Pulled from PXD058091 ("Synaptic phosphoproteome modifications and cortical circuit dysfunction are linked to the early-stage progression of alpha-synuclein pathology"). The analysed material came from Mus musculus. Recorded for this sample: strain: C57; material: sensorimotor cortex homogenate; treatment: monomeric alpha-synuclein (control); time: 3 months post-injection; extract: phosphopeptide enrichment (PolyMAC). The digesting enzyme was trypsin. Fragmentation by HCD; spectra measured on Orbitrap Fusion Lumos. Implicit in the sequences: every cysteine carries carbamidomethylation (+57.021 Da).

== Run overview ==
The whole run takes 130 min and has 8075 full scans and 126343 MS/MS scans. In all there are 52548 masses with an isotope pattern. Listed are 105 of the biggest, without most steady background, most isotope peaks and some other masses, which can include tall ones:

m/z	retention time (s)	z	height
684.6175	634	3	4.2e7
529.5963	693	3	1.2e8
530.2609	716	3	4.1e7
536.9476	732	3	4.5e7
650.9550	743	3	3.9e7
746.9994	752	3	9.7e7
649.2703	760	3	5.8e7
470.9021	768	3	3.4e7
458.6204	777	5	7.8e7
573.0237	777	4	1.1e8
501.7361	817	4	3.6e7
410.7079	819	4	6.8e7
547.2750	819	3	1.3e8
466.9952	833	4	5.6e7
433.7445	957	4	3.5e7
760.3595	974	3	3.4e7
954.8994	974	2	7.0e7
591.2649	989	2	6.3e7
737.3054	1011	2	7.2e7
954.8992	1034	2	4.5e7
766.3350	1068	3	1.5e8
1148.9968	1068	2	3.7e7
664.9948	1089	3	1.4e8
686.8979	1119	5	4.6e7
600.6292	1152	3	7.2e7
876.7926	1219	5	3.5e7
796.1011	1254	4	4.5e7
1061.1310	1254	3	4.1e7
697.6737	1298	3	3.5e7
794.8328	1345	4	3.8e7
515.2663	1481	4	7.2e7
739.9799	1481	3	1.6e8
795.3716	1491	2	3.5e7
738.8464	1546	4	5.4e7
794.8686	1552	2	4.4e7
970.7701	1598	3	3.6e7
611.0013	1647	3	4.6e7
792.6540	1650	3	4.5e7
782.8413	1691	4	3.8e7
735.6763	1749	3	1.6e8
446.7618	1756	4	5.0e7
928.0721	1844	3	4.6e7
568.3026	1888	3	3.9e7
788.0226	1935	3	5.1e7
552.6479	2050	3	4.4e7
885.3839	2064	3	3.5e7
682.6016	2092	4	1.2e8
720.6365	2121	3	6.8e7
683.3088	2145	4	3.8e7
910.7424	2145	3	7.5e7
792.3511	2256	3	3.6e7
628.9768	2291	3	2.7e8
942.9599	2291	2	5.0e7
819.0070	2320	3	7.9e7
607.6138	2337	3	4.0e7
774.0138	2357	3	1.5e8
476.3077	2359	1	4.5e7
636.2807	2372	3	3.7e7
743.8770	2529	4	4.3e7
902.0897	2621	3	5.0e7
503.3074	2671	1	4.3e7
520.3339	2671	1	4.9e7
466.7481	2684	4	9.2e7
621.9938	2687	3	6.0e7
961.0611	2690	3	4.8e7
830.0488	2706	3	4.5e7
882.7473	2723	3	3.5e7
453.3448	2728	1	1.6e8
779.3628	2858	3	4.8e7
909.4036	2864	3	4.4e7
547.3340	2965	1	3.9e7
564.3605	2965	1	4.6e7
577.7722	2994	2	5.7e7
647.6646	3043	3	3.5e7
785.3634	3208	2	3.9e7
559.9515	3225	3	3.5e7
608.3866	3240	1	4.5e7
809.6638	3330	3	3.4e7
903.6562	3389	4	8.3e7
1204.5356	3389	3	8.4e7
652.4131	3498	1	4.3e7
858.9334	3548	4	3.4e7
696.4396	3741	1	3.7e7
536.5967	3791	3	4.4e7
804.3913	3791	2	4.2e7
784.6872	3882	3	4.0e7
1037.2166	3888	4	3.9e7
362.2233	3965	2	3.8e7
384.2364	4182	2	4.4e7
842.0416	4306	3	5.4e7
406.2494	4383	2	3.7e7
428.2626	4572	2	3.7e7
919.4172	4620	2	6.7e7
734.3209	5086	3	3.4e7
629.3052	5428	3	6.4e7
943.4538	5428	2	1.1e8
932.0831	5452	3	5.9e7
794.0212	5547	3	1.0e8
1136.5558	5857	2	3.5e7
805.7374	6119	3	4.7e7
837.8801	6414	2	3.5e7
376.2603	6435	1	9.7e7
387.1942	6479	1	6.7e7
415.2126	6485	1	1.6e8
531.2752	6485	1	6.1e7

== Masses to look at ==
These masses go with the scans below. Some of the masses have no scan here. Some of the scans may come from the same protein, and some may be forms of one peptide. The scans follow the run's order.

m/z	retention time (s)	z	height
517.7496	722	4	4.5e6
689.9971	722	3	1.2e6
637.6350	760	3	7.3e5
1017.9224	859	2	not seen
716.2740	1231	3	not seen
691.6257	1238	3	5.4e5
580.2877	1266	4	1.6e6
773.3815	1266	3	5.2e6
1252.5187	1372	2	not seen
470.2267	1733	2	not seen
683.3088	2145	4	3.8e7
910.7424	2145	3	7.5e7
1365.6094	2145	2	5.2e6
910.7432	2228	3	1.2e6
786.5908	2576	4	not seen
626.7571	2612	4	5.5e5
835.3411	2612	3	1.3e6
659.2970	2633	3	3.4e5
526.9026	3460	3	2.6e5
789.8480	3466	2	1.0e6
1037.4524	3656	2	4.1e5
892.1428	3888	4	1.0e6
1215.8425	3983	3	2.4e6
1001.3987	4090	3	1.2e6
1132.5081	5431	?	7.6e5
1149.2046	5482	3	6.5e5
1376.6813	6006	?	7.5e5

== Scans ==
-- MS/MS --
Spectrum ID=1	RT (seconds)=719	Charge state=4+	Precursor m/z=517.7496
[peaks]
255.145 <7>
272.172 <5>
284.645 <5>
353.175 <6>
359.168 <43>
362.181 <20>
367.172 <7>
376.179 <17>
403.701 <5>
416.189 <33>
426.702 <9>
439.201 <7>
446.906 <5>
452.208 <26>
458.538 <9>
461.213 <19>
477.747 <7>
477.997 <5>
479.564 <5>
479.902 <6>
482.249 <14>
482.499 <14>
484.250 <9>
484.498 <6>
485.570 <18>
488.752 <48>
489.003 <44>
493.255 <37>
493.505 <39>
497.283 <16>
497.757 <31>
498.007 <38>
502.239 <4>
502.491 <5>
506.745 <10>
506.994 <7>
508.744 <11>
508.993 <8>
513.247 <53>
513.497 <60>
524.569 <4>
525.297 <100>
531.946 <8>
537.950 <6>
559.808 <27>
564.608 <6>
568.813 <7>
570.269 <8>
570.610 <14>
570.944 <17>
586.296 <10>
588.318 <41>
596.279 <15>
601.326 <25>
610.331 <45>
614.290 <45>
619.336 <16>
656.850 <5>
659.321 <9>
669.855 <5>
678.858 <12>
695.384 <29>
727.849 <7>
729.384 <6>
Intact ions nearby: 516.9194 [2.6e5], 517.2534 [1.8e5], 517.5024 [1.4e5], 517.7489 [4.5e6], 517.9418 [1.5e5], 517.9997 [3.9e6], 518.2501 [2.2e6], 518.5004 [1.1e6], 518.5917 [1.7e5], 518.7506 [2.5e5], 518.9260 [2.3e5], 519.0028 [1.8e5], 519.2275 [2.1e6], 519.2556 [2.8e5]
Likeliest peptide: RSN(+0.98)GPT(+79.97)HTSPTRPTPQPR (more likely than not)
Protein: Palmdelphin (Palmd, Q9JHU2), if the peptide is right
What each peak is:
- 255.145: y2-NH3+
- 272.172: y2+
- 359.168: b3+
- 367.172: b7-H3PO4++
- 416.189: b4+
- 458.538: b12+++
- 461.213: b9-H3PO4++
- 493.255: prec-H3PO4++++
- 493.505: prec-H3PO4++++ isotope
- 497.283: y4+
- 513.247: b5+
- 513.497: prec-NH3++++
- 524.569: b14+++
- 525.297: y9++
- 559.808: y10-H2O++
- 568.813: y10++
- 570.610: y15+++
- 570.944: y15+++ isotope
- 596.279: b6-H3PO4+
- 610.331: y11-H2O++
- 619.336: y11++
- 678.858: y12-H2O++
- 695.384: y6+
- 729.384: y13-H3PO4++

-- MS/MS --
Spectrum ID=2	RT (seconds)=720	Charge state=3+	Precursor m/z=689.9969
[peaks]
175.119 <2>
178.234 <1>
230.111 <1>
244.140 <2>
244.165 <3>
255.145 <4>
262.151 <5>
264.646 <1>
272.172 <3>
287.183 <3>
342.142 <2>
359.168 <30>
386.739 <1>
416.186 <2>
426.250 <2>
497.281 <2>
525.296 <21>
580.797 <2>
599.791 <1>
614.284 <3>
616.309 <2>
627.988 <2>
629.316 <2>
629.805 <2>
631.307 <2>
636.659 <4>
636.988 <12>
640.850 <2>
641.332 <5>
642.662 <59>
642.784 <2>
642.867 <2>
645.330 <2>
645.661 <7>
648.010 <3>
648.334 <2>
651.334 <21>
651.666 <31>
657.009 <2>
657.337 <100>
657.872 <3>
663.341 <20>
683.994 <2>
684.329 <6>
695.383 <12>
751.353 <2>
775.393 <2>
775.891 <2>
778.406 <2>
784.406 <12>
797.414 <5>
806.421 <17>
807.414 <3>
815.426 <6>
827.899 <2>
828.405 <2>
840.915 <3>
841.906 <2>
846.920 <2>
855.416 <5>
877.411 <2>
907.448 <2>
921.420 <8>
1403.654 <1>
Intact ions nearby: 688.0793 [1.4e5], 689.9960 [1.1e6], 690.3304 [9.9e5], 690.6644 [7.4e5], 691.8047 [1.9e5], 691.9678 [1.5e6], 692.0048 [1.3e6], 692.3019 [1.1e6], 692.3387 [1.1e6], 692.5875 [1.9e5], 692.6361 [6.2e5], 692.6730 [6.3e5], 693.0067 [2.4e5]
Likeliest peptide: RSN(+0.98)GPT(+79.97)HTSPTRPTPQPR (highly likely)
Protein: Palmdelphin (Palmd, Q9JHU2)
What each peak is:
- 175.119: y1+
- 244.140: b2+
- 255.145: y2-NH3+
- 272.172: y2+
- 342.142: b3-NH3+
- 359.168: b3+
- 416.186: b4+
- 426.250: y7++
- 497.281: y4+
- 525.296: y9++
- 657.337: prec-H3PO4+++
- 683.994: prec-H2O+++
- 684.329: prec-NH3+++
- 695.383: y6+
- 806.421: y15-H3PO4++
- 855.416: y15++
- 907.448: y17-H3PO4++
- 921.420: b9-H3PO4+

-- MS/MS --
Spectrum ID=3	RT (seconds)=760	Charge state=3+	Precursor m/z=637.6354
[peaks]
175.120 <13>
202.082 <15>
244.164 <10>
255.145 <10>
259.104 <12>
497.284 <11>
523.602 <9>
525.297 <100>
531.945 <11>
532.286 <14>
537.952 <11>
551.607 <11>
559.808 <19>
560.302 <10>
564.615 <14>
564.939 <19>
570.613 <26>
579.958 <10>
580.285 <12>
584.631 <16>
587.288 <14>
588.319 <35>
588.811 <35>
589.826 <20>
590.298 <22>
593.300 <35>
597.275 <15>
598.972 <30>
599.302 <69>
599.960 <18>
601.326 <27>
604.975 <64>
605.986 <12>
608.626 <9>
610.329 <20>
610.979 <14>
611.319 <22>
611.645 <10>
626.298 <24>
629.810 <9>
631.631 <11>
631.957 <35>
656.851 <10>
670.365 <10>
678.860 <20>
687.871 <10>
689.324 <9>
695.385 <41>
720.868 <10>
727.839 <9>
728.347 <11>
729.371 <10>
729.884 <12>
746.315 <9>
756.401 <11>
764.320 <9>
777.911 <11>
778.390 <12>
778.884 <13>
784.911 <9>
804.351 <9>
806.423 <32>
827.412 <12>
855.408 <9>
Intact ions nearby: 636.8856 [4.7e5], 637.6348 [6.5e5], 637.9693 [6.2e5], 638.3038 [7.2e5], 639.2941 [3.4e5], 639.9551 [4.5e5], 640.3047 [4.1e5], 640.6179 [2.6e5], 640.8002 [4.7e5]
Compared with scan 2, this peptide measures about 157.08 Da lighter. Shared peaks include scan 2's y1+, y4+, y6+, y9++ and y15++. Shifted by that mass: scan 2's b3+ to 202.082 (b2+ here), b4+ to 259.104 (b3+ here).
Likeliest peptide: SNGPTHTS(+79.97)PTRPTPQPR (almost certain)
Protein: Palmdelphin (Palmd, Q9JHU2)
What each peak is:
- 175.120: y1+
- 202.082: b2+
- 255.145: y2-NH3+
- 259.104: b3+
- 497.284: y4+
- 525.297: y9++
- 551.607: y14+++
- 559.808: y10-H3PO4++
- 570.613: y15+++
- 604.975: prec-H3PO4+++
- 608.626: y16+++
- 610.329: y11-H3PO4++
- 631.631: prec-H2O+++
- 631.957: prec-NH3+++
- 678.860: y12-H3PO4++
- 695.385: y6+
- 777.911: y14-H3PO4++
- 806.423: y15-H3PO4++
- 855.408: y15++

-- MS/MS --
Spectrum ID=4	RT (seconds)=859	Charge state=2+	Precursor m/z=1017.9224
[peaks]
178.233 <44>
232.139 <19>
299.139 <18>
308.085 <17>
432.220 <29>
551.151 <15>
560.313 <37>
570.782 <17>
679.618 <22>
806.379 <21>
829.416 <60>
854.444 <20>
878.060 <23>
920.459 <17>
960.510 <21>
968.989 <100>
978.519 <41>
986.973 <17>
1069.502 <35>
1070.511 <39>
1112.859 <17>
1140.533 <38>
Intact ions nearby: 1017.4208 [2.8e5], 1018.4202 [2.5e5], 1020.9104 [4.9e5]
Likeliest peptide: YYGGGGGGGAAGGGS(+79.97)PGDKAEGR (highly likely)
Protein: Brain-enriched guanylate kinase-associated protein (Begain, Q68EF6)
What each peak is:
- 232.139: y2+
- 299.139: a2+
- 432.220: y4+
- 560.313: y5+
- 570.782: y13-H3PO4++
- 829.416: y8+
- 1069.502: y12-H3PO4+
- 1070.511: y12-H3PO4+ isotope
- 1140.533: y13-H3PO4+

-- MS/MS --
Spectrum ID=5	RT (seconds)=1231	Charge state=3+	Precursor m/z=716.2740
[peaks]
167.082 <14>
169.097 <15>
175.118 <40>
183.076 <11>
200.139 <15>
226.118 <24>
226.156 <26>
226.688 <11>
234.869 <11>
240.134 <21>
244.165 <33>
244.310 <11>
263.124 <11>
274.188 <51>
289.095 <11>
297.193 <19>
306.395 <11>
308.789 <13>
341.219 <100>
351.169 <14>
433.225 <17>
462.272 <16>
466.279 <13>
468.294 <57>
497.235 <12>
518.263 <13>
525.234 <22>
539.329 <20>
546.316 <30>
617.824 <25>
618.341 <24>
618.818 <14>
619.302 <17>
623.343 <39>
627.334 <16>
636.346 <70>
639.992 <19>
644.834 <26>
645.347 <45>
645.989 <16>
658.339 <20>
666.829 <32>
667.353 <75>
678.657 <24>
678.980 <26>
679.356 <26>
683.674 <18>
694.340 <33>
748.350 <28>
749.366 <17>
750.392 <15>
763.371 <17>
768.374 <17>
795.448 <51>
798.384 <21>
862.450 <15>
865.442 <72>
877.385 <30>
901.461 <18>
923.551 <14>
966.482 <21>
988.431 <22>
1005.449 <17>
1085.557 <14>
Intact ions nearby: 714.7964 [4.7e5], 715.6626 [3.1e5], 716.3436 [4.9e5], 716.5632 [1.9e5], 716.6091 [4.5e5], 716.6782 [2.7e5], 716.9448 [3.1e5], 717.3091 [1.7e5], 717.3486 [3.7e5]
Likeliest peptide: SGPQCSS(+79.97)PTCQEETEDVR (about even); else SGPQCS(+79.97)SPTCQEETEDVR (less likely); else S(+79.97)GPQCSSPTCQEETEDVR (less likely); else SGPQCSSPT(+79.97)CQEETEDVR (less likely)
Protein: Palmdelphin (Palmd, Q9JHU2)
What each peak is under the best match:
- 175.118: y1+
- 274.188: y2+
- 518.263: y4+
- 619.302: y5+
- 748.350: y6+
- 877.385: y7+
- 988.431: y8-NH3+
- 1005.449: y8+

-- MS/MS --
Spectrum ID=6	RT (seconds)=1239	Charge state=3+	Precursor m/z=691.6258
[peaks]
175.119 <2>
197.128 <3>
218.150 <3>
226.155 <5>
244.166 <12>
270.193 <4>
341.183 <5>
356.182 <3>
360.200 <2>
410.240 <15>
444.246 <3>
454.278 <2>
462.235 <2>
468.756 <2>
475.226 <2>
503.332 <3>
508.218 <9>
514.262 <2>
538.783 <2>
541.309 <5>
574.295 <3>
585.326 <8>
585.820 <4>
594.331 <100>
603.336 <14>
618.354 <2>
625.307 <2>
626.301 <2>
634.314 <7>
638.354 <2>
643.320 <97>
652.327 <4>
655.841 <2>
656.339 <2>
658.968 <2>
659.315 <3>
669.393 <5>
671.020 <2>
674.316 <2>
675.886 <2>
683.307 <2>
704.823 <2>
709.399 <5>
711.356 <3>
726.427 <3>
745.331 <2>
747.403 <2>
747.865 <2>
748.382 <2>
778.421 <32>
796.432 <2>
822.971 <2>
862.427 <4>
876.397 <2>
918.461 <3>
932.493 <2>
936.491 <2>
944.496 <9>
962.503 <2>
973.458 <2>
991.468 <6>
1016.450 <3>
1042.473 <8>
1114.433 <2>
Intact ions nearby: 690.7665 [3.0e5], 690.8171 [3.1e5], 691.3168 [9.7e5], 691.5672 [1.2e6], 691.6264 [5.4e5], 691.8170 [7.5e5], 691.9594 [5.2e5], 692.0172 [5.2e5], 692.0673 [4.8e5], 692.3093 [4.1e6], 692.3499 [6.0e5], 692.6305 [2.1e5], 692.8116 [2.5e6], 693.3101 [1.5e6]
Likeliest peptide: (-17.03)-QIASDS(+79.97)PHAS(+79.97)PKHVDANR (more likely than not); else (-17.03)-QIAS(+79.97)DSPHAS(+79.97)PKHVDANR (less likely)
Protein: Protein TANC2 (Tanc2, A2A690)
What each peak is under the best match:
- 175.119: y1+
- 197.128: a2+
- 356.182: y6++
- 360.200: y3+
- 468.756: y8++
- 475.226: y4+
- 538.783: y10-H3PO4++
- 574.295: y5+
- 655.841: y12-H3PO4++
- 656.339: y12-H3PO4++ isotope
- 658.968: prec-H3PO4+++
- 704.823: y12++
- 711.356: y6+
- 936.491: y8+

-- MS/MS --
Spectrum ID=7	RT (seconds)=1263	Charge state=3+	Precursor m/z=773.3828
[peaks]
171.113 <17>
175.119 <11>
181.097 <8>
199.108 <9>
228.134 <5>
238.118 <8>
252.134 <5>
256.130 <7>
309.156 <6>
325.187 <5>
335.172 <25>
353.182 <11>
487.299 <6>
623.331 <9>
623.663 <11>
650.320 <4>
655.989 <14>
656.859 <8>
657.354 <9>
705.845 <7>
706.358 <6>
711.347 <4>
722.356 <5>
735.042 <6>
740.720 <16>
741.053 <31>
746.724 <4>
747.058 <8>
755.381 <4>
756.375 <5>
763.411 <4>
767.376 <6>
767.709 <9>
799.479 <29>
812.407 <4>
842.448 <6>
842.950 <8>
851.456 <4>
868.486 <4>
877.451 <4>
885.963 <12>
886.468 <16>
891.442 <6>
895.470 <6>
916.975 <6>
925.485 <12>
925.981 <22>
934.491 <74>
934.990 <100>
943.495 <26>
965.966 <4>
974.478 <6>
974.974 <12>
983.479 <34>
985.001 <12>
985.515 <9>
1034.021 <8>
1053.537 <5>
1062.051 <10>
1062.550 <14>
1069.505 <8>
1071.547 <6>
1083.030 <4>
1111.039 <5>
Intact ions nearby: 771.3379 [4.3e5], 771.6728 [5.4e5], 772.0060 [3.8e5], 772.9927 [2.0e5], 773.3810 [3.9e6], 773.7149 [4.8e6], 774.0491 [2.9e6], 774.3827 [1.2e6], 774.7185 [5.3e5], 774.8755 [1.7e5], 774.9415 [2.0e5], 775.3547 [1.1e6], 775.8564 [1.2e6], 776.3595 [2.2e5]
Likeliest peptide: PGPTPSGTNVGSSGRS(+79.97)PSKAVAAR (highly likely); else PGPTPSGTNVGS(+79.97)SGRSPSKAVAAR (less likely); else PGPTPSGTNVGSS(+79.97)GRSPSKAVAAR (less likely)
Protein: Protein transport protein Sec61 subunit beta (Sec61b, Q9CQS8)
What each peak is under the best match:
- 171.113: internal AV
- 175.119: y1+
- 181.097: internal PT-H2O
- 199.108: internal PT
- 238.118: internal GPT-H2O
- 252.134: b3+
- 256.130: internal GPT
- 325.187: a4+
- 335.172: b4-H2O+
- 353.182: b4+
- 487.299: y5+
- 656.859: y14-H3PO4++
- 705.845: y14++
- 711.347: b16-H3PO4++
- 740.720: prec-H3PO4+++
- 741.053: prec-H3PO4+++ isotope
- 755.381: y15++
- 763.411: y16-H3PO4++
- 767.376: prec-H2O+++
- 767.709: prec-NH3+++
- 799.479: y8+
- 812.407: y16++
- 842.448: y18-H3PO4++
- 842.950: y18-H3PO4++ isotope
- 885.963: y19-H3PO4++
- 886.468: y19-H3PO4++ isotope
- 891.442: y18++
- 934.491: y20-H3PO4++
- 934.990: y20-H3PO4++ isotope
- 974.478: y20-H2O++
- 974.974: y20-NH3++
- 983.479: y20++
- 1062.051: y23-H3PO4++
- 1062.550: y23-H3PO4++ isotope
- 1111.039: y23++

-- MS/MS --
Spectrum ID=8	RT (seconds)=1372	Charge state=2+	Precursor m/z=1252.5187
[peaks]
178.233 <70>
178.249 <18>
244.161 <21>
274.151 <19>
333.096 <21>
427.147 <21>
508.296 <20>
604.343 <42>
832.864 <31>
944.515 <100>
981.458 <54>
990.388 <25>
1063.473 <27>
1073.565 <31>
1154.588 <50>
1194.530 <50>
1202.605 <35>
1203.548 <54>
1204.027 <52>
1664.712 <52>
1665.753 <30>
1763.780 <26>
Likeliest peptide: EGEEPTVYS(+79.97)DDEEPKDETARK (more likely than not); else EGEEPT(+79.97)VYSDDEEPKDETARK (less likely)
Protein: Membrane-associated progesterone receptor component 1 (Pgrmc1, O55022)
What each peak is under the best match:
- 427.147: b4-H2O+
- 604.343: y5+
- 832.864: y14-H3PO4++
- 944.515: y8+
- 981.458: y17-H3PO4++
- 1073.565: y9+
- 1202.605: y10+
- 1203.548: prec-H3PO4++
- 1664.712: y14-H3PO4+
- 1763.780: y15-H3PO4+

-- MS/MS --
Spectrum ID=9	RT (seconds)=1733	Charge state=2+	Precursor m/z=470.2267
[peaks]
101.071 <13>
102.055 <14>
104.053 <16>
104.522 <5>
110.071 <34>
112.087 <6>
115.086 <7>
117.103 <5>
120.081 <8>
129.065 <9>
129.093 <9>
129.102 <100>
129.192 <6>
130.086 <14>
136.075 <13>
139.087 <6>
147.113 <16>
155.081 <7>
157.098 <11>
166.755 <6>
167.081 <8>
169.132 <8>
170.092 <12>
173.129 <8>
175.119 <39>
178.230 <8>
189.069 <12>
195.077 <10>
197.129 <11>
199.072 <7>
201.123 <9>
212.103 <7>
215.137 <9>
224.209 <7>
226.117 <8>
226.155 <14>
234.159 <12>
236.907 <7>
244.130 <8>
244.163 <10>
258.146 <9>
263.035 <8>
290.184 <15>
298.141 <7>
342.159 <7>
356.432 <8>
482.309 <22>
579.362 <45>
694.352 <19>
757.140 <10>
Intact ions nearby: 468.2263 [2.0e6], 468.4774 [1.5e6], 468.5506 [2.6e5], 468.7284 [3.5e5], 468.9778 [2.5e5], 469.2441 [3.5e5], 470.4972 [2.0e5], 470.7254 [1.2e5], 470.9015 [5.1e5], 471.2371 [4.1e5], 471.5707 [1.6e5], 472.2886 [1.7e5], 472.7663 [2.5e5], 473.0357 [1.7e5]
Likeliest peptide: none found

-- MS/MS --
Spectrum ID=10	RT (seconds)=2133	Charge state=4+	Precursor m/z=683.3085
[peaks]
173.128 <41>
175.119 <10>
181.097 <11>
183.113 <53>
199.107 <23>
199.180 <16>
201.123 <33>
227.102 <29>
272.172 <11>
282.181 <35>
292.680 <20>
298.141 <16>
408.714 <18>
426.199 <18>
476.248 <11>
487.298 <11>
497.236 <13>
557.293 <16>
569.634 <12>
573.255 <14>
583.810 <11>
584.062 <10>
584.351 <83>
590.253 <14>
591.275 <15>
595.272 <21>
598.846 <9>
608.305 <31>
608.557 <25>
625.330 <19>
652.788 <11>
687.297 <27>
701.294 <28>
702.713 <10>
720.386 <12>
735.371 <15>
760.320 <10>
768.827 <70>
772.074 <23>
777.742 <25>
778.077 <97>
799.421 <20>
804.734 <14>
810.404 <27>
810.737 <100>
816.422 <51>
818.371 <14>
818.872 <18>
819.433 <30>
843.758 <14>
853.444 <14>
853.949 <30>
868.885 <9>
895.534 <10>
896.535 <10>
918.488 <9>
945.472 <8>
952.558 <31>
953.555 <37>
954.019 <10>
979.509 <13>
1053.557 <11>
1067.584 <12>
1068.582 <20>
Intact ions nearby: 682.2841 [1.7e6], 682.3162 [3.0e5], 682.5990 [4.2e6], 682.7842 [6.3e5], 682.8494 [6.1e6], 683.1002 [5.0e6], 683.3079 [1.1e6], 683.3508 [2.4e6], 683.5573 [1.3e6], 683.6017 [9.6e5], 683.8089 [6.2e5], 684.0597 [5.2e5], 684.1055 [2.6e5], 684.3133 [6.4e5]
Likeliest peptide: LLKEGEEPTVYS(+79.97)DDEEPKDETAR (almost certain)
Protein: Membrane-associated progesterone receptor component 1 (Pgrmc1, O55022)
What each peak is:
- 175.119: y1+
- 199.180: a2+
- 408.714: y7++
- 476.248: y4+
- 591.275: y5+
- 595.272: y10++
- 652.788: y11++
- 687.297: y12-H3PO4++
- 768.827: y13-H3PO4++
- 799.421: b7+
- 816.422: y7+
- 818.371: y14-H3PO4++
- 818.872: y14-H3PO4++ isotope
- 868.885: y15-H3PO4++
- 945.472: y8+
- 979.509: b9-H2O+

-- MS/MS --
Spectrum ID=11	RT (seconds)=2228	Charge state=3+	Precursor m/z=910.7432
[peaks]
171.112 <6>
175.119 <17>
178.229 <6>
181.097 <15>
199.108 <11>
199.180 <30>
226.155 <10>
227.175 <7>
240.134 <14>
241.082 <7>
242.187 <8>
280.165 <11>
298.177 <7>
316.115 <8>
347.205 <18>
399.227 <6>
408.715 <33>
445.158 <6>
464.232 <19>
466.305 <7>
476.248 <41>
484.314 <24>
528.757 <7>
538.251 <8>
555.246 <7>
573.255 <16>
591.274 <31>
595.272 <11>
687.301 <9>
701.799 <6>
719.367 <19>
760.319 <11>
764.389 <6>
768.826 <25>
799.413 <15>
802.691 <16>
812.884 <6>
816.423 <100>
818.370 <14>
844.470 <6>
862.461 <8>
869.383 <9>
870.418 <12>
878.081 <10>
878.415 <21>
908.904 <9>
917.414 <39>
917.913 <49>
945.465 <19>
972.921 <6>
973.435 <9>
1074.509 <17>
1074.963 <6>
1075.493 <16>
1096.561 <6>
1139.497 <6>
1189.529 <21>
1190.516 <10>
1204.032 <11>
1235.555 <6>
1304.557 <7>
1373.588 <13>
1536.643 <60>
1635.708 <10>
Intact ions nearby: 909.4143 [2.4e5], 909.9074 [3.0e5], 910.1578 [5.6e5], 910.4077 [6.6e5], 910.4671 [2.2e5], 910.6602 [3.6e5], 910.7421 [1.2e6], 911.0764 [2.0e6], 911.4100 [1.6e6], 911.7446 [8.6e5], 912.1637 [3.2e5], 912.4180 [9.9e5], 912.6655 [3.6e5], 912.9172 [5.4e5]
Same neutral mass as scan 10, at another charge, but 2 min later. Recurring here: that scan's b7+, y1+, y4+, y5+, y7+, y7++, y8+ and y10++.
Likeliest peptide: LLKEGEEPTVYS(+79.97)DDEEPKDETAR (almost certain)
Protein: Membrane-associated progesterone receptor component 1 (Pgrmc1, O55022)
What each peak is:
- 171.112: internal PT-CO
- 175.119: y1+
- 181.097: internal PT-H2O
- 199.108: internal PT
- 199.180: a2+
- 226.155: internal PK
- 227.175: b2+
- 242.187: internal LK
- 280.165: internal PTV-H2O
- 298.177: internal PTV
- 316.115: internal EGE
- 347.205: y3+
- 408.715: y7++
- 445.158: internal EGEE
- 464.232: y8-H2O++
- 466.305: b4-H2O+
- 476.248: y4+
- 484.314: b4+
- 528.757: y9-H2O++
- 591.274: y5+
- 595.272: y10++
- 687.301: y12-H3PO4++
- 719.367: y6+
- 768.826: y13-H3PO4++
- 799.413: b7+
- 816.423: y7+
- 878.081: prec-H3PO4+++
- 878.415: prec-H3PO4+++ isotope
- 908.904: b16-H3PO4++
- 917.414: y16-H3PO4++
- 917.913: y16-H3PO4++ isotope
- 945.465: y8+
- 1074.509: y9+
- 1074.963: y19-H3PO4++
- 1139.497: y20-H3PO4++
- 1189.529: y10+
- 1304.557: y11+
- 1373.588: y12-H3PO4+
- 1536.643: y13-H3PO4+
- 1635.708: y14-H3PO4+

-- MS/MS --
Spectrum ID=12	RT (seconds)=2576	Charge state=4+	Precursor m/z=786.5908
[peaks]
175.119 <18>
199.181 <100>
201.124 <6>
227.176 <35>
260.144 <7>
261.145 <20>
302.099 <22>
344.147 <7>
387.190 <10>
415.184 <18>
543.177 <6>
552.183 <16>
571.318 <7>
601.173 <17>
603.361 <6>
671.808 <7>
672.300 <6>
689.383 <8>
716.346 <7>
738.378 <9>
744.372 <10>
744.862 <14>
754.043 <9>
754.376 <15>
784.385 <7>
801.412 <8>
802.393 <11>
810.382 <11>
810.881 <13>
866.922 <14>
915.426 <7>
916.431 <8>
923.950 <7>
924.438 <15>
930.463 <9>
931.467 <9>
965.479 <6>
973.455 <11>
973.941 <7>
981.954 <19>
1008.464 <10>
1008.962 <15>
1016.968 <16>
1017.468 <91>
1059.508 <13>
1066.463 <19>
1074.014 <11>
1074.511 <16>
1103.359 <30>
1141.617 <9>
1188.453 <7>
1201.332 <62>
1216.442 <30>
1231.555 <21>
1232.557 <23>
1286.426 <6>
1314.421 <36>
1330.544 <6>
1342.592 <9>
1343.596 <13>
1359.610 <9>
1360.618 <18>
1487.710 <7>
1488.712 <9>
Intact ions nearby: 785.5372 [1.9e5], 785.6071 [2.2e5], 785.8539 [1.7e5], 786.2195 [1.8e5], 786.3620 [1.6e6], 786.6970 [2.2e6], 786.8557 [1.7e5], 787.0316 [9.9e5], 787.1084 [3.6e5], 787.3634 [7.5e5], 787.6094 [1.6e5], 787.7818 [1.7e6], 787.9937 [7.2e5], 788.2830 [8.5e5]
Likeliest peptide: no peptide assigned

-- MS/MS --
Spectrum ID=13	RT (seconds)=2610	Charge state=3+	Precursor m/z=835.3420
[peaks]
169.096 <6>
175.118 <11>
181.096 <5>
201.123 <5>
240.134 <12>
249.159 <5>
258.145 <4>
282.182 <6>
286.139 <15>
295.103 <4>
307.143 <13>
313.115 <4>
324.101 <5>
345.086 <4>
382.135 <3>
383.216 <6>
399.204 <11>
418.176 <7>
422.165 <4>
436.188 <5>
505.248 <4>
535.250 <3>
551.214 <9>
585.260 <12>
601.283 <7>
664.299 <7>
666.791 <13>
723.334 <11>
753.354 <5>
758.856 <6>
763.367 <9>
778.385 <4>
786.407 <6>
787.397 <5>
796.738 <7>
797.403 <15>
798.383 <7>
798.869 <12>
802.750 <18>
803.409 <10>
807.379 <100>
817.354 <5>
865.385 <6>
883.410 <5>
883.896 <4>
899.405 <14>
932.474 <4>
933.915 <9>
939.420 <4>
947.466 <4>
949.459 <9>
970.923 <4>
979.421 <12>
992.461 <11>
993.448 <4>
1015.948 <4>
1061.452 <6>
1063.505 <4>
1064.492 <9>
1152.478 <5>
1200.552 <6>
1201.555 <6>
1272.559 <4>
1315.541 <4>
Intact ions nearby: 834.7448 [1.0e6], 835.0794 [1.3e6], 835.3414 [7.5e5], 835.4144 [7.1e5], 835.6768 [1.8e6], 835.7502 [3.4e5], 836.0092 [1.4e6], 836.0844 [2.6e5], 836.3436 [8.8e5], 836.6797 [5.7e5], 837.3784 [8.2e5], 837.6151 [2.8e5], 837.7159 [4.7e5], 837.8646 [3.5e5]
Likeliest peptide: GDIYCS(+79.97)DPALYCPDEREHAR (almost certain)
Protein: Brain-enriched guanylate kinase-associated protein (Begain, Q68EF6)
What each peak is:
- 169.096: internal PA
- 175.118: y1+
- 258.145: a3+
- 282.182: internal PAL
- 286.139: b3+
- 324.101: internal YC
- 383.216: y3+
- 399.204: y6++
- 505.248: y8++
- 585.260: y9++
- 666.791: y10++
- 723.334: y11++
- 758.856: y12++
- 797.403: y6+
- 798.383: y13-H2O++
- 798.869: y13-NH3++
- 807.379: y13++
- 899.405: y15-H3PO4++
- 979.421: y16-H3PO4++
- 992.461: y8-NH3+
- 1152.478: y9-NH3+
- 1315.541: y10-NH3+

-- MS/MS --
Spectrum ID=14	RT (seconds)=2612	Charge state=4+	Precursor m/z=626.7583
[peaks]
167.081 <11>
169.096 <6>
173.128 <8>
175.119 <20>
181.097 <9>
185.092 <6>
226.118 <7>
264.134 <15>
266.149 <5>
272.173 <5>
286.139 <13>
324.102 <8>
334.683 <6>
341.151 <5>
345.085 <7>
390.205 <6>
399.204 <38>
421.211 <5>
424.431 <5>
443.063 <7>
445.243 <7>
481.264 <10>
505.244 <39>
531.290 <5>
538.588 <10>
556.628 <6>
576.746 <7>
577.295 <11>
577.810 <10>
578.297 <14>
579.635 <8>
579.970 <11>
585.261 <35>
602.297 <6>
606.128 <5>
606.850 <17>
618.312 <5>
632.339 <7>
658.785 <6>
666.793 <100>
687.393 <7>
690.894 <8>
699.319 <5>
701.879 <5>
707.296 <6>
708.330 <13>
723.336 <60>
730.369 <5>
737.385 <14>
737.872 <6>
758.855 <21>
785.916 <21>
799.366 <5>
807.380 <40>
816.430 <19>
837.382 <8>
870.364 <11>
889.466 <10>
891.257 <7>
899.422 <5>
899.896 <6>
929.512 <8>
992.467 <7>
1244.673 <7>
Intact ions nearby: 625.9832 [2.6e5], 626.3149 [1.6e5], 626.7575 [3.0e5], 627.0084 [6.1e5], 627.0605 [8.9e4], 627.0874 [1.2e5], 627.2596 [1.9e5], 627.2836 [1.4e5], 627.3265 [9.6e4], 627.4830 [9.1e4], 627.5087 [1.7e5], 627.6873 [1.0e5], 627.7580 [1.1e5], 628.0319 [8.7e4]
Same neutral mass as scan 13, in a different charge state and at about the same time. A modification may sit on another residue here, which would move the fragments between the two sites. Shared peaks include scan 13's y1+, y6++, y8++, y9++, y10++, y11++, y12++ and y13++.
Likeliest peptide: GDIY(+79.97)CSDPALYCPDEREHAR (more likely than not); else GDIYCS(+79.97)DPALYCPDEREHAR (less likely)
Protein: Brain-enriched guanylate kinase-associated protein (Begain, Q68EF6)
What each peak is under the best match:
- 169.096: internal PA
- 175.119: y1+
- 286.139: b3+
- 324.102: internal YC
- 334.683: y5++
- 399.204: y6++
- 445.243: internal PALY
- 505.244: y8++
- 538.588: y13+++
- 576.746: y9-NH3++
- 585.261: y9++
- 606.128: internal Y(+79.97)CSD
- 666.793: y10++
- 723.336: y11++
- 758.855: y12++
- 807.380: y13++
- 891.257: b7+
- 899.896: y15-NH3++

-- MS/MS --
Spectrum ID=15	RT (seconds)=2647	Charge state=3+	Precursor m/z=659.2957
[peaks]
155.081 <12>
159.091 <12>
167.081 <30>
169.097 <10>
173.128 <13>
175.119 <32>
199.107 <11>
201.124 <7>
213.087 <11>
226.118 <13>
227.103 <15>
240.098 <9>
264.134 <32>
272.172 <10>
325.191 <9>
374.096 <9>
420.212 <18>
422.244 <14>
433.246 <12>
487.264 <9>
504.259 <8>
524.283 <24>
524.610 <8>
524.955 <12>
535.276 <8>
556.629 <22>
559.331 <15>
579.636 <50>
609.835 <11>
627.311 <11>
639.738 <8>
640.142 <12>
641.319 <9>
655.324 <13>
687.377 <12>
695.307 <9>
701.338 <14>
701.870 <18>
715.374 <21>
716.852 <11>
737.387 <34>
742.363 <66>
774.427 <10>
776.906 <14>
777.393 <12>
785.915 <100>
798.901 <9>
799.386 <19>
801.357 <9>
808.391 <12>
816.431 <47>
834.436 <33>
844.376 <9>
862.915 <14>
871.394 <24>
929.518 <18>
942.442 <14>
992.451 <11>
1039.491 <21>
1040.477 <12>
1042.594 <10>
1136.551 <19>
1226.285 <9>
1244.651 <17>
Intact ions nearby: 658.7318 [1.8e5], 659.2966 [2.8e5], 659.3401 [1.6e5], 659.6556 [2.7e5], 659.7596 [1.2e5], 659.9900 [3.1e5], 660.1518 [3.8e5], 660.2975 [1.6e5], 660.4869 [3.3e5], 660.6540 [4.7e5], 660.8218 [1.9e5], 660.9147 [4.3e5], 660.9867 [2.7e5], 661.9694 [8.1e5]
Likeliest peptide: GPQYRAS(+79.97)PPAESMSVYR (almost certain)
Protein: Protein TANC2 (Tanc2, A2A690)
What each peak is:
- 155.081: b2+
- 175.119: y1+
- 420.212: b8-H3PO4++
- 504.259: b10-H3PO4++
- 524.283: y4+
- 655.324: y5+
- 716.852: y13-H3PO4++
- 742.363: y6+
- 871.394: y7+
- 942.442: y8+
- 1039.491: y9+
- 1136.551: y10+

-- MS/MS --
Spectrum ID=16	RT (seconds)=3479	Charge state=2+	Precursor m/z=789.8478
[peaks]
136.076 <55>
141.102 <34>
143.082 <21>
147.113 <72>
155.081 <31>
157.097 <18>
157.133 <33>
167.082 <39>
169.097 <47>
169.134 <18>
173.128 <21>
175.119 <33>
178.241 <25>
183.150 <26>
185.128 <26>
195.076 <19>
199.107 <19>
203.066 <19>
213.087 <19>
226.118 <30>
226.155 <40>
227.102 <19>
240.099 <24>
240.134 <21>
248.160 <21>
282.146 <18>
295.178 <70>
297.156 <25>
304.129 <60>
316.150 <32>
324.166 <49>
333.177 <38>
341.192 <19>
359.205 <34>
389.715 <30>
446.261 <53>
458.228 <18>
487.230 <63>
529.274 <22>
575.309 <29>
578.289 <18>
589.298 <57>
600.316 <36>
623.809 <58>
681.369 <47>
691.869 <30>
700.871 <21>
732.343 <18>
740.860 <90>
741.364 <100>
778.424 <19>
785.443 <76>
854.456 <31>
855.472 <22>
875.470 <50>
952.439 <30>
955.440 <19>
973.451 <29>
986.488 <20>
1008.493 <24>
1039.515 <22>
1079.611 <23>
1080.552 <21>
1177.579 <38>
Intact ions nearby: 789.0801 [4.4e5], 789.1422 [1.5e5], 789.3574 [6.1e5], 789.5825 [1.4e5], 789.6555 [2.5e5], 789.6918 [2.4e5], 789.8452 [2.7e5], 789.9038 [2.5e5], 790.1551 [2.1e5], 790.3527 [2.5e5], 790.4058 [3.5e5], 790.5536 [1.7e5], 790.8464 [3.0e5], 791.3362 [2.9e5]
Likeliest peptide: SFS(+79.97)PKS(+79.97)PLELGEK (highly likely); else S(+79.97)FSPKS(+79.97)PLELGEK (less likely)
Protein: NGFI-A-binding protein 2 (Nab2, Q61127)
What each peak is under the best match:
- 147.113: y1+
- 304.129: b3-H3PO4+
- 316.150: y3-NH3+
- 333.177: y3+
- 446.261: y4+
- 529.274: b5-H3PO4+
- 575.309: y5+
- 589.298: y10++
- 623.809: y11-H3PO4++
- 740.860: prec-H3PO4++
- 741.364: prec-H3PO4++ isotope
- 785.443: y7+
- 854.456: y8-H3PO4+
- 952.439: y8+
- 1079.611: y10-H3PO4+
- 1177.579: y10+

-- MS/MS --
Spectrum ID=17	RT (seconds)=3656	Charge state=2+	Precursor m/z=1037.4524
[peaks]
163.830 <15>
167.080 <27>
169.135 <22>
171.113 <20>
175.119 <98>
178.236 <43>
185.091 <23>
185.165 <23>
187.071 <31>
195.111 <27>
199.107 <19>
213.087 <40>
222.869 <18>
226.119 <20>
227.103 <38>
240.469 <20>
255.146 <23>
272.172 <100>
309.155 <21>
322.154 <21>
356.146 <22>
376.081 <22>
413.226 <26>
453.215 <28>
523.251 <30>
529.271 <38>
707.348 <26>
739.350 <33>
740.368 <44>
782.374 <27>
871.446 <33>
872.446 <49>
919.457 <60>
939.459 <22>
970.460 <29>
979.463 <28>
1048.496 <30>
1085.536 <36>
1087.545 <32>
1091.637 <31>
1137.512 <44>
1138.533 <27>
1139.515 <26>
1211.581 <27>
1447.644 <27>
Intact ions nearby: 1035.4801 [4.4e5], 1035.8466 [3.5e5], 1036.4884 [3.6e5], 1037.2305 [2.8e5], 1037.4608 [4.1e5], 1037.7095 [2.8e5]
Likeliest peptide: none found

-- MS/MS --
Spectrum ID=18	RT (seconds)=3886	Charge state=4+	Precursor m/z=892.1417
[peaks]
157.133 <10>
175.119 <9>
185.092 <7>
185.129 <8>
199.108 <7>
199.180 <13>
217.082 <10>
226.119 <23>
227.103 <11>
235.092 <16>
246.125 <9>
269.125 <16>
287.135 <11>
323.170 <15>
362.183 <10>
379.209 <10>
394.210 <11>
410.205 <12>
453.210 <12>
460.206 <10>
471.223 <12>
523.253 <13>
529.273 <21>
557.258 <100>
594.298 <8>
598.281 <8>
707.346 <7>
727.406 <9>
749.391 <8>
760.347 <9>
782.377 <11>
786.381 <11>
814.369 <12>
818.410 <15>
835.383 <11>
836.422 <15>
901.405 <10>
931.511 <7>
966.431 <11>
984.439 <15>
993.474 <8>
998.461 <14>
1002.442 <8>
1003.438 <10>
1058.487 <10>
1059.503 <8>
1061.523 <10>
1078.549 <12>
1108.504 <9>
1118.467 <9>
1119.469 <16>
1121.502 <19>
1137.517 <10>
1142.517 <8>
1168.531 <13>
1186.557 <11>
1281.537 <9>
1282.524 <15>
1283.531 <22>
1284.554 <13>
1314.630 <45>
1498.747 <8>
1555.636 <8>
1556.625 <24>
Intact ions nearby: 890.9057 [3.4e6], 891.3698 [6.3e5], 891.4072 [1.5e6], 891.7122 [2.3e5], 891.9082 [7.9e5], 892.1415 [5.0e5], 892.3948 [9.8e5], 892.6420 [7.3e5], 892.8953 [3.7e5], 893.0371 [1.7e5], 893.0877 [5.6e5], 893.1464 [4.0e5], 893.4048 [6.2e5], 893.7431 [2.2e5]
Likeliest peptide: QLHIEGASLELSDDDTESKTS(+79.97)DVNDTQPPQSE (less likely); else QLHIEGASLELS(+79.97)DDDTESKTSDVNDTQPPQSE (less likely); else QLHIEGASLELSDDDTES(+79.97)KTSDVNDTQPPQSE (less likely); else QLHIEGASLELSDDDTESKTSDVNDT(+79.97)QPPQSE (less likely)
Protein: Myosin-10 (Myh10, Q5SV64), if the peptide is right
What each peak is under the best match:
- 217.082: y2-H2O+
- 235.092: y2+
- 323.170: internal QPP
- 362.183: b3-NH3+
- 379.209: b3+
- 410.205: b8-NH3++
- 460.206: y4+
- 557.258: y5+
- 749.391: b7+
- 818.410: b8-H2O+
- 836.422: b8+
- 901.405: y8+
- 931.511: b9-H2O+
- 1061.523: b10-NH3+
- 1078.549: b10+

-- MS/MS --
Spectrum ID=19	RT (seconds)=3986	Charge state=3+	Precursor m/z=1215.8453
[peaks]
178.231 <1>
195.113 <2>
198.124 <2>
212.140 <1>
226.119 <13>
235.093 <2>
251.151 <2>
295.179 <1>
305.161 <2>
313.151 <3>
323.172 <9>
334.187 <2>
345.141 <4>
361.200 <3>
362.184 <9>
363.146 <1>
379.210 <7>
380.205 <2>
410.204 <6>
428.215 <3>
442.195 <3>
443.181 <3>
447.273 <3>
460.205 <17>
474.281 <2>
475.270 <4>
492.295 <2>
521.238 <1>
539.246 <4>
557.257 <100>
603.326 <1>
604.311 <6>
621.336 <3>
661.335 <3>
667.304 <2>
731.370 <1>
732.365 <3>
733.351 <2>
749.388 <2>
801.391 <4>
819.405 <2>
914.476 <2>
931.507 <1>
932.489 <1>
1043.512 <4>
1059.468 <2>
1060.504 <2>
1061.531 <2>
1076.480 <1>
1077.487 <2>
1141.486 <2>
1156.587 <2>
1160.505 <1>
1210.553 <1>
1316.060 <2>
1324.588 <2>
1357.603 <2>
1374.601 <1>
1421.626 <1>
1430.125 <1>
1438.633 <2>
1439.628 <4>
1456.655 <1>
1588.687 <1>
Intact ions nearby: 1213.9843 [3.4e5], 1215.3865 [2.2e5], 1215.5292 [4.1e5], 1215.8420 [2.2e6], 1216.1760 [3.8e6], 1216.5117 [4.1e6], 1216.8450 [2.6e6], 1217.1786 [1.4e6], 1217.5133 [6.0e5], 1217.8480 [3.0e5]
Likeliest peptide: QLHIEGASLELS(+79.97)DDDTESKTS(+79.97)DVNDTQPPQSE (less likely); else QLHIEGASLELS(+79.97)DDDTES(+79.97)KTSDVNDTQPPQSE (less likely); else QLHIEGASLELS(+79.97)DDDTESKT(+79.97)SDVNDTQPPQSE (less likely); else QLHIEGASLELS(+79.97)DDDT(+79.97)ESKTSDVNDTQPPQSE (less likely)
Protein: Myosin-10 (Myh10, Q5SV64), if the peptide is right
What each peak is under the best match:
- 195.113: internal PP
- 198.124: internal QP-CO
- 226.119: internal QP
- 235.093: y2+
- 251.151: internal LH
- 313.151: internal PQS
- 323.172: internal QPP
- 345.141: y3-H2O+
- 361.200: b3-H2O+
- 362.184: b3-NH3+
- 363.146: y3+
- 379.210: b3+
- 410.204: b8-NH3++
- 442.195: y4-H2O+
- 443.181: y4-NH3+
- 460.205: y4+
- 474.281: b4-H2O+
- 475.270: b4-NH3+
- 492.295: b4+
- 539.246: y5-H2O+
- 557.257: y5+
- 603.326: b5-H2O+
- 604.311: b5-NH3+
- 621.336: b5+
- 661.335: b6-NH3+
- 667.304: y6-H2O+
- 732.365: b7-NH3+
- 749.388: b7+
- 819.405: b8-NH3+
- 931.507: b9-H2O+
- 932.489: b9-NH3+
- 1061.531: b10-NH3+
- 1316.060: b23++
- 1456.655: b13-NH3+
- 1588.687: b14+

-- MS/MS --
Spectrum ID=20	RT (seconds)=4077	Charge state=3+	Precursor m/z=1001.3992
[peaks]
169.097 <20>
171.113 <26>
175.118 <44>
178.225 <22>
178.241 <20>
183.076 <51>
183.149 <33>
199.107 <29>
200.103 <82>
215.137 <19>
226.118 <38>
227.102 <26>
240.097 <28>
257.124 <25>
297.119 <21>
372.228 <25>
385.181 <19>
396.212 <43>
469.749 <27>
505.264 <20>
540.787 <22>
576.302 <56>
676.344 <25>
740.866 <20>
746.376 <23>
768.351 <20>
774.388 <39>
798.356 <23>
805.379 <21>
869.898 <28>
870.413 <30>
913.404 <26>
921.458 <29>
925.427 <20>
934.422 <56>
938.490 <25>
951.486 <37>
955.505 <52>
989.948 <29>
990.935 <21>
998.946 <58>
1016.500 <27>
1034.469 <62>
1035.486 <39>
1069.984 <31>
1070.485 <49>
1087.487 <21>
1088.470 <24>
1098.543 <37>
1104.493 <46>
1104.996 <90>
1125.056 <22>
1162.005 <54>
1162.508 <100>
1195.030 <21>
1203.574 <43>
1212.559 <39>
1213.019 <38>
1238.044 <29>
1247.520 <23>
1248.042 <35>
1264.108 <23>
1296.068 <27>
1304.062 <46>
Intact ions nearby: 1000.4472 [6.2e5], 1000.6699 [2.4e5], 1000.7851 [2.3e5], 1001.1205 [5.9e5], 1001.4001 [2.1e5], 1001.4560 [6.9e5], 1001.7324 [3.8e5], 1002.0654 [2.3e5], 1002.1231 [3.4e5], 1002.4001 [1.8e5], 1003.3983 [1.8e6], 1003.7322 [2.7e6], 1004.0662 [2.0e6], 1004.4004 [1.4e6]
Likeliest peptide: AQNS(+79.97)TDS(+79.97)AAEEEEEAEAAAFPEAYRR (more likely than not); else AQNST(+79.97)DS(+79.97)AAEEEEEAEAAAFPEAYRR (less likely)
Protein: Brain-enriched guanylate kinase-associated protein (Begain, Q68EF6)
What each peak is under the best match:
- 175.118: y1+
- 183.076: b2-NH3+
- 199.107: internal PE-CO
- 200.103: b2+
- 227.102: internal PE
- 297.119: b3-NH3+
- 396.212: y6++
- 469.749: y7++
- 505.264: y8++
- 540.787: y9++
- 576.302: y10++
- 676.344: y12++
- 740.866: y13++
- 774.388: y6-NH3+
- 805.379: y14++
- 869.898: y15++
- 921.458: y7-NH3+
- 925.427: y16-H2O++
- 934.422: y16++
- 938.490: y7+
- 989.948: y17-H2O++
- 998.946: y17++
- 1034.469: y18++
- 1069.984: y19++
- 1070.485: y19++ isotope
- 1104.493: y20-H3PO4++
- 1104.996: y20-H3PO4++ isotope
- 1162.005: y21-H3PO4++
- 1162.508: y21-H3PO4++ isotope

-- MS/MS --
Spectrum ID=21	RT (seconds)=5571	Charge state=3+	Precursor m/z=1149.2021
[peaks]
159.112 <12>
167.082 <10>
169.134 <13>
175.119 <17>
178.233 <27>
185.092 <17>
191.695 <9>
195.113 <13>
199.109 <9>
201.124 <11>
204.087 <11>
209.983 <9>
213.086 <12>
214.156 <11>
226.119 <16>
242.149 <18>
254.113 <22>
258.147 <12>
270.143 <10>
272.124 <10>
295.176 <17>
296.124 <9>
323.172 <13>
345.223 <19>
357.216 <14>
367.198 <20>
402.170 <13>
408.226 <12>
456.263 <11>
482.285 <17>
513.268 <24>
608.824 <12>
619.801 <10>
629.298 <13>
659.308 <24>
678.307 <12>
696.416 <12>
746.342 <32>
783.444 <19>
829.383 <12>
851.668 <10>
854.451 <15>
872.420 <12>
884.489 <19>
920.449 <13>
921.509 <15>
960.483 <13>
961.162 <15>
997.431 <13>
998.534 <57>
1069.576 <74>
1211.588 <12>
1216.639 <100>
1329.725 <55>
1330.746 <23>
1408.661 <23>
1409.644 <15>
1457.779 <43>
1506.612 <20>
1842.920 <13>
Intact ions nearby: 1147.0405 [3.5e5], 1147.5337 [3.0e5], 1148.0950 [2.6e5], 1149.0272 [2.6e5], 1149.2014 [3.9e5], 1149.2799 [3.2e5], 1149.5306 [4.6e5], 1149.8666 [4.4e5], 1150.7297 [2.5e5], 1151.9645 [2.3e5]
Likeliest peptide: (+42.01)-MDLKESPS(+79.97)EGS(+79.97)LQPSSIQIFANTSTLHGIR (about even); else (+42.01)-MDLKES(+79.97)PS(+79.97)EGSLQPSSIQIFANTSTLHGIR (less likely); else (+42.01)-MDLKES(+79.97)PSEGS(+79.97)LQPSSIQIFANTSTLHGIR (less likely)
Protein: Acid-sensing ion channel 2 (Asic2, Q925H0)
What each peak is under the best match:
- 167.082: internal SP-H2O
- 175.119: y1+
- 185.092: internal SP
- 201.124: internal SI
- 214.156: internal LQ-CO
- 226.119: internal QP
- 242.149: internal LQ
- 254.113: internal PSS-H2O
- 258.147: internal KE
- 272.124: internal PSS
- 345.223: y3+
- 357.216: internal DLK
- 402.170: b3+
- 482.285: y4+
- 513.268: internal PSSIQ
- 608.824: y11++
- 659.308: b5+
- 696.416: y6+
- 746.342: b6+
- 783.444: y7+
- 884.489: y8+
- 921.509: y17++
- 998.534: y9+
- 1069.576: y10+
- 1216.639: y11+
- 1329.725: y12+
- 1457.779: y13+
- 1506.612: b13-H3PO4+

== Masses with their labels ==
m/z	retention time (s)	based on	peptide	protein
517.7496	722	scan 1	RSN(+0.98)GPT(+79.97)HTSPTRPTPQPR (uncertain)	Palmd, if the peptide is right
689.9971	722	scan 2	RSN(+0.98)GPT(+79.97)HTSPTRPTPQPR	Palmd
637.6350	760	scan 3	SNGPTHTS(+79.97)PTRPTPQPR	Palmd
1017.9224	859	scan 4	YYGGGGGGGAAGGGS(+79.97)PGDKAEGR	Begain
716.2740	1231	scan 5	SGPQCSS(+79.97)PTCQEETEDVR (site uncertain)	Palmd
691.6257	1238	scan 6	(-17.03)-QIASDS(+79.97)PHAS(+79.97)PKHVDANR (site uncertain)	Tanc2
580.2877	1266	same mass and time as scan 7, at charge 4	PGPTPSGTNVGSSGRS(+79.97)PSKAVAAR (site uncertain)	Sec61b
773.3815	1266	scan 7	PGPTPSGTNVGSSGRS(+79.97)PSKAVAAR (site uncertain)	Sec61b
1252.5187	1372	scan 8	EGEEPTVYS(+79.97)DDEEPKDETARK (site uncertain)	Pgrmc1
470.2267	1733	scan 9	unassigned	-
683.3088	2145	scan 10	LLKEGEEPTVYS(+79.97)DDEEPKDETAR	Pgrmc1
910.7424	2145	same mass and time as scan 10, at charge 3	LLKEGEEPTVYS(+79.97)DDEEPKDETAR	Pgrmc1
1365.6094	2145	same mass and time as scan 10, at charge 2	LLKEGEEPTVYS(+79.97)DDEEPKDETAR	Pgrmc1
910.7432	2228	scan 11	LLKEGEEPTVYS(+79.97)DDEEPKDETAR	Pgrmc1
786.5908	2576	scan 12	unassigned	-
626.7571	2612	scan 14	GDIY(+79.97)CSDPALYCPDEREHAR (site uncertain)	Begain
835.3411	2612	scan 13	GDIYCS(+79.97)DPALYCPDEREHAR	Begain
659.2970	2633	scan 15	GPQYRAS(+79.97)PPAESMSVYR	Tanc2
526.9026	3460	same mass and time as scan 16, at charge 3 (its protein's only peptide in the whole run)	SFS(+79.97)PKS(+79.97)PLELGEK (site uncertain)	Nab2 (rests on one peptide)
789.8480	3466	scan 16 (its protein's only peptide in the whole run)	SFS(+79.97)PKS(+79.97)PLELGEK (site uncertain)	Nab2 (rests on one peptide)
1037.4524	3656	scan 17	unassigned	-
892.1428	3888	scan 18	QLHIEGASLELSDDDTESKTS(+79.97)DVNDTQPPQSE (only a guess)	Myh10, if the peptide is right
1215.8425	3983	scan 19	QLHIEGASLELS(+79.97)DDDTESKTS(+79.97)DVNDTQPPQSE (only a guess)	Myh10, if the peptide is right
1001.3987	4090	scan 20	AQNS(+79.97)TDS(+79.97)AAEEEEEAEAAAFPEAYRR (site uncertain)	Begain
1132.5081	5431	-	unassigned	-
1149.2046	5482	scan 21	(+42.01)-MDLKESPS(+79.97)EGS(+79.97)LQPSSIQIFANTSTLHGIR (site uncertain)	Asic2
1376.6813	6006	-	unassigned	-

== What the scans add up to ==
- Scans 2, 3 and 5: 3 peptides of Palmdelphin (Palmd, Q9JHU2). These scans cover residues 313-330 and 379-396 of its 551 residues. Scan 1 may belong here too.
- Scans 4, 13, 14 and 20: 3 peptides of Brain-enriched guanylate kinase-associated protein (Begain, Q68EF6). These scans cover residues 224-243, 259-284 and 449-471 of its 600 residues.
- Scans 6 and 15: 2 peptides of Protein TANC2 (Tanc2, A2A690). These scans cover residues 395-412 and 1543-1559 of its 1994 residues.
- Scans 8, 10 and 11: 2 peptides of Membrane-associated progesterone receptor component 1 (Pgrmc1, O55022). These scans cover residues 170-193 of its 195 residues.